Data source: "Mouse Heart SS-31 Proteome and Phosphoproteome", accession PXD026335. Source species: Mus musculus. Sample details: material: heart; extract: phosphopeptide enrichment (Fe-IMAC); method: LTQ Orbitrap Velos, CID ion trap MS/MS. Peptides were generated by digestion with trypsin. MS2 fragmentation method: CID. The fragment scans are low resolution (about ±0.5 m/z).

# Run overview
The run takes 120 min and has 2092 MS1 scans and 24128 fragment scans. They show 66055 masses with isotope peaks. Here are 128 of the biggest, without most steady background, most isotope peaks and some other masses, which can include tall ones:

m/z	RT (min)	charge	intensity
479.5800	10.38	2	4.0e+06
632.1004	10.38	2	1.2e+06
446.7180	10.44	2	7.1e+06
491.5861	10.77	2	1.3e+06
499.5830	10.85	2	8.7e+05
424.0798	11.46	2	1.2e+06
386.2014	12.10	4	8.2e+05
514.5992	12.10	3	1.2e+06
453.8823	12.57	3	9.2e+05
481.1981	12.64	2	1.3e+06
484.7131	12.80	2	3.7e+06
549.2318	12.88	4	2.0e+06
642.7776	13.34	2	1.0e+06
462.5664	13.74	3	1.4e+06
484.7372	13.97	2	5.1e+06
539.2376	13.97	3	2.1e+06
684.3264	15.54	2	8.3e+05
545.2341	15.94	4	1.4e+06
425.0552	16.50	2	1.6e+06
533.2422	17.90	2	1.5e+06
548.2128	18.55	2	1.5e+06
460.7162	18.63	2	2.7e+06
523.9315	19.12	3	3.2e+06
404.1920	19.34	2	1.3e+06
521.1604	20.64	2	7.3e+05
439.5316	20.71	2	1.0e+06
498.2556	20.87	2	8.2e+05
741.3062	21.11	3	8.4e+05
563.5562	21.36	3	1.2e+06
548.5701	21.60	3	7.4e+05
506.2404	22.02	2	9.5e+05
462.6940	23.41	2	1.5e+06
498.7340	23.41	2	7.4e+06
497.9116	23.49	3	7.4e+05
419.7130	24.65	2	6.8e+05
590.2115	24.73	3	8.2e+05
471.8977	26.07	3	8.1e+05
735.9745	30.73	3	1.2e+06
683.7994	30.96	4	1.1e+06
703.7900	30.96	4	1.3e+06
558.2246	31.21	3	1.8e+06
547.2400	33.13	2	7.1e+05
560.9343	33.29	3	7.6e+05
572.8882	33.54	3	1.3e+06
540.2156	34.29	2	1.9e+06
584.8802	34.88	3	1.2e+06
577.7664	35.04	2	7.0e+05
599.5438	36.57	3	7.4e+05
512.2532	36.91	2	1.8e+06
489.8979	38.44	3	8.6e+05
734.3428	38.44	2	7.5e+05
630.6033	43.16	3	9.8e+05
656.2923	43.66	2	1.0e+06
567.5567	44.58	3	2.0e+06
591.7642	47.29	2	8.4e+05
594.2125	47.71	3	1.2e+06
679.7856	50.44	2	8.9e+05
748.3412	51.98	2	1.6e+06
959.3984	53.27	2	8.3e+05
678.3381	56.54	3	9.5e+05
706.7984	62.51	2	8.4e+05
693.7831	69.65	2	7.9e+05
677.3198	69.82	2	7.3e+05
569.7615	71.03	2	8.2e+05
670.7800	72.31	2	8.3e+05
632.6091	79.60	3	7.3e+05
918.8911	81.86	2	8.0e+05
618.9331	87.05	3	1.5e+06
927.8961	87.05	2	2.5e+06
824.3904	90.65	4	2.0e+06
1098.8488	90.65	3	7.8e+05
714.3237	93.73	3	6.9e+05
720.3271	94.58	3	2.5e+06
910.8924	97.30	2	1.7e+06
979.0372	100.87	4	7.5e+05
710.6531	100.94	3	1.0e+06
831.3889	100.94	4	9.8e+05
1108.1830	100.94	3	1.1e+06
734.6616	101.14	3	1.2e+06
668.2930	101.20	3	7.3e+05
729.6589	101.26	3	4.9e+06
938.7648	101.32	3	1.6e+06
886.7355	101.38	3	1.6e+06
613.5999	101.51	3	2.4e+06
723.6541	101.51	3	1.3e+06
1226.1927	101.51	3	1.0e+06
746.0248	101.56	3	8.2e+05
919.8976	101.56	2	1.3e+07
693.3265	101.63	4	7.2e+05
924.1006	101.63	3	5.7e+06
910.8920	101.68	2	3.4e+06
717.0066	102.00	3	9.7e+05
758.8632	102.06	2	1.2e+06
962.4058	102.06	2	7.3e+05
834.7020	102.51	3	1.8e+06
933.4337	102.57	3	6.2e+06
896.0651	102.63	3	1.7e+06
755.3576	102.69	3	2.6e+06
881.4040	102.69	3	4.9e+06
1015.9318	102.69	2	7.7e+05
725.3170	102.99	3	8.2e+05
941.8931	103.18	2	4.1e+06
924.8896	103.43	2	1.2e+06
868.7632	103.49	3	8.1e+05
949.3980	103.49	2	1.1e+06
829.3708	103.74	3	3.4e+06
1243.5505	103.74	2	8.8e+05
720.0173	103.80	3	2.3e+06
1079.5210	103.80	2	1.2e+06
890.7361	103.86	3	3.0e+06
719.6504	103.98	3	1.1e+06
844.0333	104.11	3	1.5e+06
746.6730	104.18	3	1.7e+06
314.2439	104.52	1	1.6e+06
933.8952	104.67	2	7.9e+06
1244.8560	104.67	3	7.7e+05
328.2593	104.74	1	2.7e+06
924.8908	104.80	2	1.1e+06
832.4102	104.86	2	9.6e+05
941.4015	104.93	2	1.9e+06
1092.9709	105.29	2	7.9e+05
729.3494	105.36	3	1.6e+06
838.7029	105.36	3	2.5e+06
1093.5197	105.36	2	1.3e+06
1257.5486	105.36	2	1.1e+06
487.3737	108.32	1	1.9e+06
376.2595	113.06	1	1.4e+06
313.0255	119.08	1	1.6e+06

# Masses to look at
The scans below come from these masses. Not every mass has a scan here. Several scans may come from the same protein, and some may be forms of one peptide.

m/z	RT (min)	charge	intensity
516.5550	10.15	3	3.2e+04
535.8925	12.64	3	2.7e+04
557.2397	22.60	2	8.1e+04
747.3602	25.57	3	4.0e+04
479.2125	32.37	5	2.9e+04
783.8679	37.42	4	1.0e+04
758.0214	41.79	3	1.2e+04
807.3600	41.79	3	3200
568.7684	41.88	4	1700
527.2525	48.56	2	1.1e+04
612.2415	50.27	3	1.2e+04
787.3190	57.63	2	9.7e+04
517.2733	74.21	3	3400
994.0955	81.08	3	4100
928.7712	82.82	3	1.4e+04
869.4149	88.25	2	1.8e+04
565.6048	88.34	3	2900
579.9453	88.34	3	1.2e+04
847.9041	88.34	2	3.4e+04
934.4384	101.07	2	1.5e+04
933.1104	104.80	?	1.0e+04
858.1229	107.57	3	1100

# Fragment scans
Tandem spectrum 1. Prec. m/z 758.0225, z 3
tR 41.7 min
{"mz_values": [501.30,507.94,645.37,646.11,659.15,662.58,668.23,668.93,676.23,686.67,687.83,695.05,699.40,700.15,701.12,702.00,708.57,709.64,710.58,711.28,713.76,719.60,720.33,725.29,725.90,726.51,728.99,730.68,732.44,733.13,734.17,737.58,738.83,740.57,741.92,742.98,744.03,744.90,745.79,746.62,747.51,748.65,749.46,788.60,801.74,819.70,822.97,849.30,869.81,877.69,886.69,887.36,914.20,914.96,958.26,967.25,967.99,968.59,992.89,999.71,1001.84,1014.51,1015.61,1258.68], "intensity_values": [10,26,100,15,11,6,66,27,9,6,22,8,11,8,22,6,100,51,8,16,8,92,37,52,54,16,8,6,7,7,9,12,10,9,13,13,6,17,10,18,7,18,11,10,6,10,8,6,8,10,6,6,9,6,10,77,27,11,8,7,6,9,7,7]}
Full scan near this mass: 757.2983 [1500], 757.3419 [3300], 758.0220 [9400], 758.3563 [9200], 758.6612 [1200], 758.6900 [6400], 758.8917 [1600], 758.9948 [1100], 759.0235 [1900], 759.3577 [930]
Best match: ATS[+79.9663]PPHLDGTSNPESTVPEKK
Probability: 90%
Not ruled out: AT[+79.9663]SPPHLDGTSNPESTVPEKK, 10%
These differ only in where the modification sits.
Marked peaks for the leading candidate:
501.30,y4
507.94,y9++
645.37,y18+++
659.15,y12++
668.23,y19-H3PO4+++
687.83,y13++
725.29,precursor-H3PO4+++
737.58,b15-H3PO4++
744.90,y14++
788.60,y7
801.74,y15++
869.81,y16++
967.25,y18++
999.71,b19++
1001.84,y19-H3PO4++
1014.51,y9
1015.61,y9 13C
1258.68,b12

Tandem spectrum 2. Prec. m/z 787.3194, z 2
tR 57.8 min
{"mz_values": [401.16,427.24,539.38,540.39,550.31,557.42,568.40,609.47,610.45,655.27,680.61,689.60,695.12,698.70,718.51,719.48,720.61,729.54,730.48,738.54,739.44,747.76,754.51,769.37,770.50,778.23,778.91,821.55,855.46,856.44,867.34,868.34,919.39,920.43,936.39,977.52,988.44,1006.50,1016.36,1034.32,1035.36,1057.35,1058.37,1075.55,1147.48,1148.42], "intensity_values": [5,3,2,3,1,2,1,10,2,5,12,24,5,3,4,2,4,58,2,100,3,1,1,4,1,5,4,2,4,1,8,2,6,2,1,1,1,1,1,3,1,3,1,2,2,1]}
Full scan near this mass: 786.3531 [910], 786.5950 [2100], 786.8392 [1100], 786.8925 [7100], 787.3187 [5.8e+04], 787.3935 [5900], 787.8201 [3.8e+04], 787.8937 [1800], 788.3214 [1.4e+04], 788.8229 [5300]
Best match: unassigned

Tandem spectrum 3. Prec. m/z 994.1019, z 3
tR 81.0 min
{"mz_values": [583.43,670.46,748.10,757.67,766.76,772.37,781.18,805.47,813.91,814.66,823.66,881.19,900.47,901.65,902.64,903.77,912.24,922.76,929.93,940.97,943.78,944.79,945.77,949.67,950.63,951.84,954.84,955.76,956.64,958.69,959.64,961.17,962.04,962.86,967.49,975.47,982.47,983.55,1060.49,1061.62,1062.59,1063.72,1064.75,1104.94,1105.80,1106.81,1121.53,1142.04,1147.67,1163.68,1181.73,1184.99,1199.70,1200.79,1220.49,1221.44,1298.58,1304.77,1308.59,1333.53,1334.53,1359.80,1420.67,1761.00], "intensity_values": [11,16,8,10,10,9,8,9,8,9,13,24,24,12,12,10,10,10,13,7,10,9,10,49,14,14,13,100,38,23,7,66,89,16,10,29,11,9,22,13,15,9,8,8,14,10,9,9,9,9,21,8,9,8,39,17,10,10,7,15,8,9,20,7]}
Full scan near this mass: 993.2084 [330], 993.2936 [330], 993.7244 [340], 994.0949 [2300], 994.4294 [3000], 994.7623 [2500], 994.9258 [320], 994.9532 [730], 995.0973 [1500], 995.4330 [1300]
Best match: ATNHGVGQAILTS[+79.9663]TESLC[+57.0215]C[+57.0215]ETSSFSDK
Probability: 65%
Not ruled out: ATNHGVGQAILTST[+79.9663]ESLC[+57.0215]C[+57.0215]ETSSFSDK, 15%; ATNHGVGQAILT[+79.9663]STESLC[+57.0215]C[+57.0215]ETSSFSDK, 5%
These differ only in where the modification sits.
Marked peaks for the leading candidate:
583.43,y5
670.46,y6
781.18,b15++
881.19,b17++
900.47,y8
901.65,y8 13C
912.24,b18-H3PO4++
949.67,b10
950.63,b10 13C
967.49,y17-H3PO4++
1060.49,y9
1061.62,y9 13C
1062.59,b11
1063.72,b11 13C
1105.80,b20++
1163.68,b12
1199.70,b22++
1220.49,y10
1221.44,y10 13C
1333.53,y11
1334.53,y11 13C
1420.67,y12
1761.00,b17

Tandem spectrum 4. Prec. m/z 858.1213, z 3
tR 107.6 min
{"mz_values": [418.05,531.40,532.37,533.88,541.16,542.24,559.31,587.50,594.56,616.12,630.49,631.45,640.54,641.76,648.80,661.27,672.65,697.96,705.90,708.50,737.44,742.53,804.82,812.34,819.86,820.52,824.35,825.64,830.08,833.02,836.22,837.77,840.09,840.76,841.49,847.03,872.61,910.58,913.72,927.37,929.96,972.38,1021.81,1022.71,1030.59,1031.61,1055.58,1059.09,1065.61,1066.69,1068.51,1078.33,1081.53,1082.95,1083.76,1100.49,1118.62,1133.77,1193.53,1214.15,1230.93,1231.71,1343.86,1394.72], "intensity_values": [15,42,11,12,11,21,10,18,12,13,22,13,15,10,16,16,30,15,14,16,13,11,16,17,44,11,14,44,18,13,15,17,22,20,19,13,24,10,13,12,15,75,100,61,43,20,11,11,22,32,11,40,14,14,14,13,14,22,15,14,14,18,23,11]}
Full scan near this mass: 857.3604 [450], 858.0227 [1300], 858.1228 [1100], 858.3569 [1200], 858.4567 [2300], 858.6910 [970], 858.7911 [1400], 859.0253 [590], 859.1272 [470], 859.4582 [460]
Best match: [+27.9949]-ELFLKEEISLLEDLNQVIENR
Probability: 65%
Marked peaks:
531.40,y4 or b4
616.12,b10++
630.49,y5
672.65,b11++
872.61,y7
972.38,b16++
1021.81,y17++ or b17++
1030.59,b8
1031.61,b8 13C
1078.33,y18++ or b18++
1133.77,b19-H2O++
1343.86,b11

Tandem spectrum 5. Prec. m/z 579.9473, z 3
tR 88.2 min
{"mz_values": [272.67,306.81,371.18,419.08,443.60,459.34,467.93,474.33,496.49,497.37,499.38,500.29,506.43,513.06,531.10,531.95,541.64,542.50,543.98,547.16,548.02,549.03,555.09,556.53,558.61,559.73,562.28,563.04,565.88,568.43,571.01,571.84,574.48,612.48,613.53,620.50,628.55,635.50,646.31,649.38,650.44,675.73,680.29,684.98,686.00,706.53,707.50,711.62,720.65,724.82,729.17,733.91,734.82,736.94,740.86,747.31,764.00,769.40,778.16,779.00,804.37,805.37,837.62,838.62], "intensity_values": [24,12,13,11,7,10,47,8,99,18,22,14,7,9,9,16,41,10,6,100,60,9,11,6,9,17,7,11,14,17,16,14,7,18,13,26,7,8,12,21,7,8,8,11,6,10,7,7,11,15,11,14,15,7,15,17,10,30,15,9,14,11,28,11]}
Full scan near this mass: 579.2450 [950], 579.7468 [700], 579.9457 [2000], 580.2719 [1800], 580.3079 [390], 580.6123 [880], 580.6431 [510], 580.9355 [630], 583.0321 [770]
Best match: SLS[+79.9663]DYTGPPQLQVPR
Probability: 90%
Not ruled out: S[+79.9663]LSDYTGPPQLQVPR, 5%
These differ only in where the modification sits.
Marked peaks for the leading candidate:
467.93,y8++
496.49,y9++
499.38,y4
612.48,y5
620.50,b11++
628.55,y11++
635.50,b12-H3PO4++
646.31,b5
649.38,b6-H3PO4
650.44,b6-H3PO4 13C
720.65,y13-H3PO4++
747.31,b6
769.40,y13++
804.37,b7
837.62,y7
838.62,y7 13C

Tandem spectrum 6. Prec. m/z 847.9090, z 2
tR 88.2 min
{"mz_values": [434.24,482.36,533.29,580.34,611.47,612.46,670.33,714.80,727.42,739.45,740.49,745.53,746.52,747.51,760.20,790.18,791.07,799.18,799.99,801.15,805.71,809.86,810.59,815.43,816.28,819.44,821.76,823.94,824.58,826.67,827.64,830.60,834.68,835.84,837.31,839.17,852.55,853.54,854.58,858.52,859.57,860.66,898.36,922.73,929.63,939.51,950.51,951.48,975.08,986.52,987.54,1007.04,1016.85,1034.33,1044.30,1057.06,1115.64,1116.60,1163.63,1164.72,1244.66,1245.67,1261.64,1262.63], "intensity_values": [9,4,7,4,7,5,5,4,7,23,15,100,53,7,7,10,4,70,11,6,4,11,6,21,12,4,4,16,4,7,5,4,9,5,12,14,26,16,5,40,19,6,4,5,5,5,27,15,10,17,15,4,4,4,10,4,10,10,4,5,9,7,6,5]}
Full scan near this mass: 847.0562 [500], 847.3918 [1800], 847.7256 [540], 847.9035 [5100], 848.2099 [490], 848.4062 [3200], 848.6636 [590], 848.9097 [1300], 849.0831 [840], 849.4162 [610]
Best match: GIS[+79.9663]LEEGALPDVSATR
Probability: 90%
Marked peaks:
434.24,y4
482.36,b5-H3PO4
533.29,y5
580.34,b5
611.47,b6-H3PO4
727.42,y7-H2O
739.45,b8-H3PO4
745.53,y7
746.52,y7 13C
799.18,precursor-H3PO4++
837.31,b8
839.17,precursor-H2O++
852.55,b9-H3PO4
853.54,b9-H3PO4 13C
858.52,y8
859.57,y8 13C
929.63,y9
950.51,b9
951.48,b9 13C
986.52,y10
1115.64,y11
1163.63,b12-H3PO4
1244.66,y12
1245.67,y12 13C
1261.64,b12
1262.63,b12 13C

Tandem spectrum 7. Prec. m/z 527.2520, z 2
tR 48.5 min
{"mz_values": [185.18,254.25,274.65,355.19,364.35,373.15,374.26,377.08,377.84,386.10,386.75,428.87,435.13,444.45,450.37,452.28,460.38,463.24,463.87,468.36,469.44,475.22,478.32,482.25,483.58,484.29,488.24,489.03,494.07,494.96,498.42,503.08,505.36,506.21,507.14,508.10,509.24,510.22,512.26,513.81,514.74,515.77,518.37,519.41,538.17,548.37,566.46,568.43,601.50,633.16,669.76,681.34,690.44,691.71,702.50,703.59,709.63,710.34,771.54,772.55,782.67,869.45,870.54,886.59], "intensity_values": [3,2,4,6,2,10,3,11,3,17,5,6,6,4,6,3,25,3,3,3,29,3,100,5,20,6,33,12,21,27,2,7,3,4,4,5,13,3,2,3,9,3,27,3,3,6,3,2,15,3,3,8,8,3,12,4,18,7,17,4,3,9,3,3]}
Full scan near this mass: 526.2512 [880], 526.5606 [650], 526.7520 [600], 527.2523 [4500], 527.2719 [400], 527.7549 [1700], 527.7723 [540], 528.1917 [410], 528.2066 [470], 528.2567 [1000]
Best match: SPS[+79.9663]TIDVVR
Probability: 90%
Marked peaks:
185.18,b2
254.25,b3-H3PO4
355.19,b4-H3PO4
373.15,y3
374.26,y3 13C
468.36,b5-H3PO4
478.32,precursor-H3PO4++
488.24,y4
518.37,precursor-H2O++
548.37,b5-H2O
566.46,b5
601.50,y5
681.34,b6
702.50,y6
703.59,y6 13C
771.54,y7-H3PO4
772.55,y7-H3PO4 13C
869.45,y7
870.54,y7 13C

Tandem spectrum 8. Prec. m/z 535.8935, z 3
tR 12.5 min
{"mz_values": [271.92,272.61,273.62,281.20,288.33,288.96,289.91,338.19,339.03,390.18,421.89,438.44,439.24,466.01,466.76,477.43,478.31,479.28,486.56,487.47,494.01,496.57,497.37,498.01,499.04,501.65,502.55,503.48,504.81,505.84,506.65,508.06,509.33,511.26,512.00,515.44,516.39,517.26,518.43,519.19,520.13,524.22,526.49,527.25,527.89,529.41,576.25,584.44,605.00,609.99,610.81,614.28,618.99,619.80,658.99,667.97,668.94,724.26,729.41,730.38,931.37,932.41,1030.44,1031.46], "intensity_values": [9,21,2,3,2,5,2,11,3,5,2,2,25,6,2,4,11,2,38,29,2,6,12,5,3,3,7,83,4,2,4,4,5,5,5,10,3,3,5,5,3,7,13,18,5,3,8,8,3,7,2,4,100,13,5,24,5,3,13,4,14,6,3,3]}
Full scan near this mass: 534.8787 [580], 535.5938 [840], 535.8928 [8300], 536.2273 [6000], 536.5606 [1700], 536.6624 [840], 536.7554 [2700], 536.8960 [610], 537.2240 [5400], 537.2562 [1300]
Best match: LNRDDDSDVHS[+79.9663]PR
Probability: 99%
Marked peaks:
338.19,y5++
439.24,y3
478.31,y4-H3PO4
479.28,y4-H3PO4 13C
503.48,precursor-H3PO4+++
576.25,y4
584.44,b10++
614.28,b5
618.99,b11-H3PO4++
667.97,b11++
729.41,b6
730.38,b6 13C
931.37,b8
932.41,b8 13C
1030.44,b9
1031.46,b9 13C

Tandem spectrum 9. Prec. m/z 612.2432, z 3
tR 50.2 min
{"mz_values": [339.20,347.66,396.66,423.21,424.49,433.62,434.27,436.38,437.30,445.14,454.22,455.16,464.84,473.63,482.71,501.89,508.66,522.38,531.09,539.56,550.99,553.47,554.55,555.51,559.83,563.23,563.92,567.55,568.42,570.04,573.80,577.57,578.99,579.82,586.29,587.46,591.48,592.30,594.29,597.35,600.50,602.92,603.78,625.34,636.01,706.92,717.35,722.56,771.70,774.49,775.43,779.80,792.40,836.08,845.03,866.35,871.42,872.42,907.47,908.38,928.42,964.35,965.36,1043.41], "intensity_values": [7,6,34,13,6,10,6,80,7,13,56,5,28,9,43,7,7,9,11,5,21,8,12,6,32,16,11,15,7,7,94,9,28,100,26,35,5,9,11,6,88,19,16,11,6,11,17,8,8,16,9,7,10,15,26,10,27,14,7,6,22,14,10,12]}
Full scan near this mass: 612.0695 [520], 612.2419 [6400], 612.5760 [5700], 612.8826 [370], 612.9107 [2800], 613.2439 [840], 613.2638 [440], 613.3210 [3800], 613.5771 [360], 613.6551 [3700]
Best match: RHS[+79.9663]DTDDGPGMYFEK
Probability: 85%
Not ruled out: RHSDT[+79.9663]DDGPGMYFEK, 15%
These differ only in where the modification sits.
Marked peaks for the leading candidate:
339.20,b5++
347.66,b6-H3PO4++
396.66,b6++
423.21,y3
433.62,b8-H3PO4++
436.38,y7++
445.14,b7-H2O++
454.22,b7++
464.84,y8++
473.63,b8-H2O++
482.71,b8++
522.38,y9++ or b9-H2O++
531.09,b9++ or b14-H3PO4+++
559.83,b10++
586.29,y4
625.34,b11++
706.92,b12++
717.35,y5
722.56,y13-H3PO4++
774.49,y6
775.43,y6 13C
792.40,b6
845.03,b14++
866.35,b8-H3PO4
871.42,y7
872.42,y7 13C
928.42,y8
964.35,b8
965.36,b8 13C
1043.41,y9 or b9-H2O

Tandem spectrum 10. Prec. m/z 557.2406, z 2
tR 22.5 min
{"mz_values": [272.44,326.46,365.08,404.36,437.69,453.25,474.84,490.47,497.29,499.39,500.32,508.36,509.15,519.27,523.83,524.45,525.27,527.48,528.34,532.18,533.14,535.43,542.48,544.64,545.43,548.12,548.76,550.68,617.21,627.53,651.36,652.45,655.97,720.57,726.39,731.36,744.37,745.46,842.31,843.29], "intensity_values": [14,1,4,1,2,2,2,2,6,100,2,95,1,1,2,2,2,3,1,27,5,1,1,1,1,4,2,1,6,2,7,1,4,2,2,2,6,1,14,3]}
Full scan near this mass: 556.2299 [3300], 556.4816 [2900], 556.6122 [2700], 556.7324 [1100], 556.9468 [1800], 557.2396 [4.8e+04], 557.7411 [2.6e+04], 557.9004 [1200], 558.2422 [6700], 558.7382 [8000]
Best match: [-17.0265]-QPSS[+79.9663]PGPQPR
Probability: 75%
Not ruled out: [-17.0265]-QPS[+79.9663]SPGPQPR, 20%
These differ only in where the modification sits.
Marked peaks for the leading candidate:
365.08,b4-H3PO4
497.29,y4
508.36,precursor-H3PO4++
519.27,b6-H3PO4
532.18,a5
617.21,b6
651.36,y6
652.45,y6 13C
744.37,b8-H3PO4
745.46,b8-H3PO4 13C
842.31,b8
843.29,b8 13C

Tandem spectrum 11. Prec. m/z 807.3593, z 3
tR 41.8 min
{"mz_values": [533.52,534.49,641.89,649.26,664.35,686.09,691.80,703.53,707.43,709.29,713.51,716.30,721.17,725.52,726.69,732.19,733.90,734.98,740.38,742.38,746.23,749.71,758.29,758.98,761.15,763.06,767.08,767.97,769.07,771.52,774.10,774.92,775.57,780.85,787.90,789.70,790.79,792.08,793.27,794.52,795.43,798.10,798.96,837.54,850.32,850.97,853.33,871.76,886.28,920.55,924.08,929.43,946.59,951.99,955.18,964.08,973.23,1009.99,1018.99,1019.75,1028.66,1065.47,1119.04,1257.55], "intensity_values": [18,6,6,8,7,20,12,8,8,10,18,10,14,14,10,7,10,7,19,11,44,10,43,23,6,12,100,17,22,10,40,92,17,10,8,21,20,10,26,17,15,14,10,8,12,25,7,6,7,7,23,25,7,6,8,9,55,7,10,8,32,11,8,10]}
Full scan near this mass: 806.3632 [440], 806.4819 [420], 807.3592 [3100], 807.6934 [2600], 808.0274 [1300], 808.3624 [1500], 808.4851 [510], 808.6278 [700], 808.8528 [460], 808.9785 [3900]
Best match: IAYQSSAS[+79.9663]PPDSAPGSVANGHGGGR
Probability: 60%
Not ruled out: IAYQSSASPPDS[+79.9663]APGSVANGHGGGR, 30%
These differ only in where the modification sits.
Marked peaks for the leading candidate:
533.52,y12++
649.26,y21+++
691.80,y22+++
707.43,y8-H2O
721.17,b7
725.52,y8
746.23,y23+++ or b15-H2O++
767.08,y17++
774.92,precursor-H3PO4+++
850.32,y18++
886.28,y19++
924.08,y21-H3PO4++
929.43,y20++
973.23,y21++
1065.47,y12
1257.55,b13-H3PO4

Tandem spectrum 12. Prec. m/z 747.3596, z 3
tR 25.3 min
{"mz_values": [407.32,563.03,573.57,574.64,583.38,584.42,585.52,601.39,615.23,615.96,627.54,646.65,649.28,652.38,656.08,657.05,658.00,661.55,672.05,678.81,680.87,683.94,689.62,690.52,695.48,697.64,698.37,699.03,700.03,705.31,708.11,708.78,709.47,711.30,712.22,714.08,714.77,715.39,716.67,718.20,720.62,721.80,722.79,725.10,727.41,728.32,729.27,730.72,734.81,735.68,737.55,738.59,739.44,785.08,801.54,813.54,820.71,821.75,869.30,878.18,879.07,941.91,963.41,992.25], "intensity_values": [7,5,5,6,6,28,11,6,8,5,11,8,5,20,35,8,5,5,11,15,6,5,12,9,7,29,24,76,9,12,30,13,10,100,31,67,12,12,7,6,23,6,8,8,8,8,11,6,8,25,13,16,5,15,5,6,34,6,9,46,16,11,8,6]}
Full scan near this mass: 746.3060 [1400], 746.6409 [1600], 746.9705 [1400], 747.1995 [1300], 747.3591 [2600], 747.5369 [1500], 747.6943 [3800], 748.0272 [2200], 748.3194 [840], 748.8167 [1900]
Best match: S[+79.9663]FLVGSAAQSLSKAC[+57.0215]T[+79.9663]IAIR
Probability: 15%
Not ruled out: S[+79.9663]FLVGSAAQSLS[+79.9663]KAC[+57.0215]TIAIR, 10%; S[+79.9663]FLVGSAAQS[+79.9663]LSKAC[+57.0215]TIAIR, 10%; NLNY[+79.9663]SVPEEQGAGTVIGNIGK, 5%
Marked peaks for the leading candidate:
584.42,b5
585.52,b5 13C
601.39,y11-H3PO4++
678.81,b13++
705.31,b14-H2O++ or y12-H2O++
715.39,y6-H3PO4 or b8-H3PO4
941.91,b17++
963.41,y18++

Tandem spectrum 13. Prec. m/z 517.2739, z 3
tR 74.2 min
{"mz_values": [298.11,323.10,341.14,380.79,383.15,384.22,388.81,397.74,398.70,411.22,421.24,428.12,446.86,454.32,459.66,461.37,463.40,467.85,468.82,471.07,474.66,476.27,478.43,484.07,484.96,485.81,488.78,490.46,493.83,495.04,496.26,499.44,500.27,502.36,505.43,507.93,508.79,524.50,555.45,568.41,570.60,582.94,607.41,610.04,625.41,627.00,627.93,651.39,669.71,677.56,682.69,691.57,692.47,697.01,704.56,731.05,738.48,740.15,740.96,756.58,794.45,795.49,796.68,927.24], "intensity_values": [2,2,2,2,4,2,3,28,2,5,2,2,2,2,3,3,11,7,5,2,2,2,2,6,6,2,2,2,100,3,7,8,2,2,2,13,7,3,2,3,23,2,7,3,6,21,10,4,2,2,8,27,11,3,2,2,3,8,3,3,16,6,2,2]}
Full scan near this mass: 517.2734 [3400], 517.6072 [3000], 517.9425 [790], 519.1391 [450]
Best match: APEIITMPENLGHK
Probability: 99%
Marked peaks:
341.14,y3
397.74,y7++
411.22,b4
463.40,y8++
493.83,y13+++
524.50,b5
568.41,y5
570.60,y10++
607.41,b6-H2O
625.41,b6
627.00,y11++
682.69,y12-H2O++ or y12-NH3++
691.57,y12++
740.15,y13++
756.58,b7
794.45,y7
795.49,y7 13C

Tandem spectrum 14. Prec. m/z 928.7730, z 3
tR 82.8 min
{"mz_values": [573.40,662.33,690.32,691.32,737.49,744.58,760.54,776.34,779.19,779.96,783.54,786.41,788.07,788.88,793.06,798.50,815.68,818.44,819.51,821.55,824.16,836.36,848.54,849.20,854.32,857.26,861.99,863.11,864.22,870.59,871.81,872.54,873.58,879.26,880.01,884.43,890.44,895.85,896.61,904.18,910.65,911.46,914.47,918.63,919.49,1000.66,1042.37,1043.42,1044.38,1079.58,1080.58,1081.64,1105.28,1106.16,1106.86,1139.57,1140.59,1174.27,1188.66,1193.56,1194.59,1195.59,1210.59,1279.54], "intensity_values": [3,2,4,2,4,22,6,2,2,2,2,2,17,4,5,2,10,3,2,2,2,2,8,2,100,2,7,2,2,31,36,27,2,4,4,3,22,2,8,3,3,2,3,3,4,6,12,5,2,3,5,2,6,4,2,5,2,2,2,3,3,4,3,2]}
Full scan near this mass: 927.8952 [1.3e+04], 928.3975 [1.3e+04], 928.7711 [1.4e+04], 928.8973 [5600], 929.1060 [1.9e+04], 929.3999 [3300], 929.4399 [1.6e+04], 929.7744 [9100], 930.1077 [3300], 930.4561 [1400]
Best match: [-17.0265]-QIPSS[+79.9663]PLQQPASPNHPGDSPLPTEAR
Probability: 85%
Not ruled out: [-17.0265]-QIPS[+79.9663]SPLQQPASPNHPGDSPLPTEAR, 10%
These differ only in where the modification sits.
Marked peaks for the leading candidate:
573.40,y5
744.58,y14++
783.54,y7
786.41,b7
788.07,y15++
854.32,y24+++
870.59,y8
871.81,b16++ or y17++
914.47,b8
1042.37,b9 or y10
1188.66,y22++
1193.56,b11-NH3
1194.59,b11-NH3 13C
1210.59,b11
1279.54,b12-H2O

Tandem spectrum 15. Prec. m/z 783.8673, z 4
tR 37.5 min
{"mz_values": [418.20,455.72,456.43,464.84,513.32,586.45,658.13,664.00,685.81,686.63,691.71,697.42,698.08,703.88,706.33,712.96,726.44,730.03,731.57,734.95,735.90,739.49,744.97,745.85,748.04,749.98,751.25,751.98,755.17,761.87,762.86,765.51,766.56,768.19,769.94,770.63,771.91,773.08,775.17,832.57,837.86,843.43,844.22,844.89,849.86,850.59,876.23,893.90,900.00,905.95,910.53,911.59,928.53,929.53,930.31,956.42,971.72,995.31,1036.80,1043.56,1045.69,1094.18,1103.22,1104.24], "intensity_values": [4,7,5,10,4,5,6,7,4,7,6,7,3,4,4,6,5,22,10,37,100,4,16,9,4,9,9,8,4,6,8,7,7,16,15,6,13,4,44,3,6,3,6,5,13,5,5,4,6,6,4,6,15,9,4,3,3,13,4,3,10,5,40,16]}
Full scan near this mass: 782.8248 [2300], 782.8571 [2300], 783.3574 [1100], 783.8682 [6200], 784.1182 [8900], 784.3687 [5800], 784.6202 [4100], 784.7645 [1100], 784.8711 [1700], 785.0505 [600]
Best match: NLVS[+79.9663]HTHSSTSTKDLQTATDPSGTPAPSSK
Probability: 20%
Not ruled out: NLVSHTHSSTS[+79.9663]TKDLQTATDPSGTPAPSSK, 15%; NLVSHTHS[+79.9663]STSTKDLQTATDPSGTPAPSSK, 15%; NLVSHTHSS[+79.9663]TSTKDLQTATDPSGTPAPSSK, 15%
These differ only in where the modification sits.
Marked peaks for the leading candidate:
418.20,y4
464.84,y10++
586.45,y6
735.90,b20+++
739.49,b14-H3PO4++
768.19,b21+++
844.89,b15++
928.53,y10
929.53,y10 13C
956.42,b8
995.31,y20++ or b18++
1045.69,y21++ or b19++
1103.22,b20++

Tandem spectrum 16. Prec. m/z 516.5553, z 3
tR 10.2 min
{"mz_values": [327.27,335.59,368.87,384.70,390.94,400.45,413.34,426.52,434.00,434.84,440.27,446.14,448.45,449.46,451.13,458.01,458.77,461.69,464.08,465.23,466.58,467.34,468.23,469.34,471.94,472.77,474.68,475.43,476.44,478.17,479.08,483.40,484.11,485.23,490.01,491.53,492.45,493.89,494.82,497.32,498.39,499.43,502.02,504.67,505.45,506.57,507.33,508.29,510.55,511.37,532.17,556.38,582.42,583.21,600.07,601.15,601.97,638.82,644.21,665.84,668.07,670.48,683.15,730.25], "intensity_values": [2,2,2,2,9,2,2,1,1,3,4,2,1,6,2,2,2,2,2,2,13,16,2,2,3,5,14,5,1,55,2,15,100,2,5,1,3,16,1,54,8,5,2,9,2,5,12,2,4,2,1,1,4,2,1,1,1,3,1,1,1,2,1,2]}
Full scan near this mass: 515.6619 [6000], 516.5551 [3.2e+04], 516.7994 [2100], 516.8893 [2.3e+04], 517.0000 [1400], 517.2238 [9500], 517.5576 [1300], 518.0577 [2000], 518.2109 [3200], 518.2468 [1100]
Best match: [-17.0265]-QTHNHS[+79.9663]PTAAQHR
Probability: 98%
Marked peaks:
390.94,y7++
434.84,b8-H3PO4++
440.27,y3
474.68,y8++ or b8-H2O++
484.11,precursor-H3PO4+++
493.89,y9-H3PO4++
582.42,y5

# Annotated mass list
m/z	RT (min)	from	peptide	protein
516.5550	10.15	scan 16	[-17.0265]-QTHNHS[+79.9663]PTAAQHR	Bud13
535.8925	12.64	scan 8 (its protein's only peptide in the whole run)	LNRDDDSDVHS[+79.9663]PR	Sorbs1 (rests on one peptide)
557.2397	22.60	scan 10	[-17.0265]-QPSS[+79.9663]PGPQPR (site uncertain)	Snta1
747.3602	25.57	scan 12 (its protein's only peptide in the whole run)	S[+79.9663]FLVGSAAQSLSKAC[+57.0215]T[+79.9663]IAIR (only a guess)	Acox1, if the peptide is right (rests on one peptide)
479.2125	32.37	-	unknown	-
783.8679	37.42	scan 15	NLVS[+79.9663]HTHSSTSTKDLQTATDPSGTPAPSSK (only a guess)	Plin4, if the peptide is right
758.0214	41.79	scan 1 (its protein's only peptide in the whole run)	ATS[+79.9663]PPHLDGTSNPESTVPEKK (site uncertain)	Pml (rests on one peptide)
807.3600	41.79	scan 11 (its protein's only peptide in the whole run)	IAYQSSAS[+79.9663]PPDSAPGSVANGHGGGR (site uncertain)	Ubap2 (rests on one peptide)
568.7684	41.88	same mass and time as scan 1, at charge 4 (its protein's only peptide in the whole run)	ATS[+79.9663]PPHLDGTSNPESTVPEKK (site uncertain)	Pml (rests on one peptide)
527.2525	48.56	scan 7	SPS[+79.9663]TIDVVR	Xirp1
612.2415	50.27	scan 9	RHS[+79.9663]DTDDGPGMYFEK (site uncertain)	Cmya5
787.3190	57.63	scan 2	unknown	-
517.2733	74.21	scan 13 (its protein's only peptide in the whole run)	APEIITMPENLGHK	Osbp (rests on one peptide)
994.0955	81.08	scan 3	ATNHGVGQAILTS[+79.9663]TESLC[+57.0215]C[+57.0215]ETSSFSDK (site uncertain)	Plin4
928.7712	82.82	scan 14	[-17.0265]-QIPSS[+79.9663]PLQQPASPNHPGDSPLPTEAR (site uncertain)	Svil
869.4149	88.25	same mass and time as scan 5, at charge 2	SLS[+79.9663]DYTGPPQLQVPR (site uncertain)	Svil
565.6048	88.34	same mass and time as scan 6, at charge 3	GIS[+79.9663]LEEGALPDVSATR	Xirp1
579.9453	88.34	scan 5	SLS[+79.9663]DYTGPPQLQVPR (site uncertain)	Svil
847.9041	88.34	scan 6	GIS[+79.9663]LEEGALPDVSATR	Xirp1
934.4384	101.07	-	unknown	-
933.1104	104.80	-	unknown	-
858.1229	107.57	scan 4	[+27.9949]-ELFLKEEISLLEDLNQVIENR (uncertain)	Srl (or a close relative), if the peptide is right

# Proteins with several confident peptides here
- Scans 5 and 14: 2 peptides of Supervillin (Svil, Q8K4L3). These scans cover residues 230-255 and 508-522 of its 2170 residues.
- Scans 6 and 7: 2 peptides of Xin actin-binding repeat-containing protein 1 (Xirp1, O70373). These scans cover residues 293-308 and 531-539 of its 1129 residues.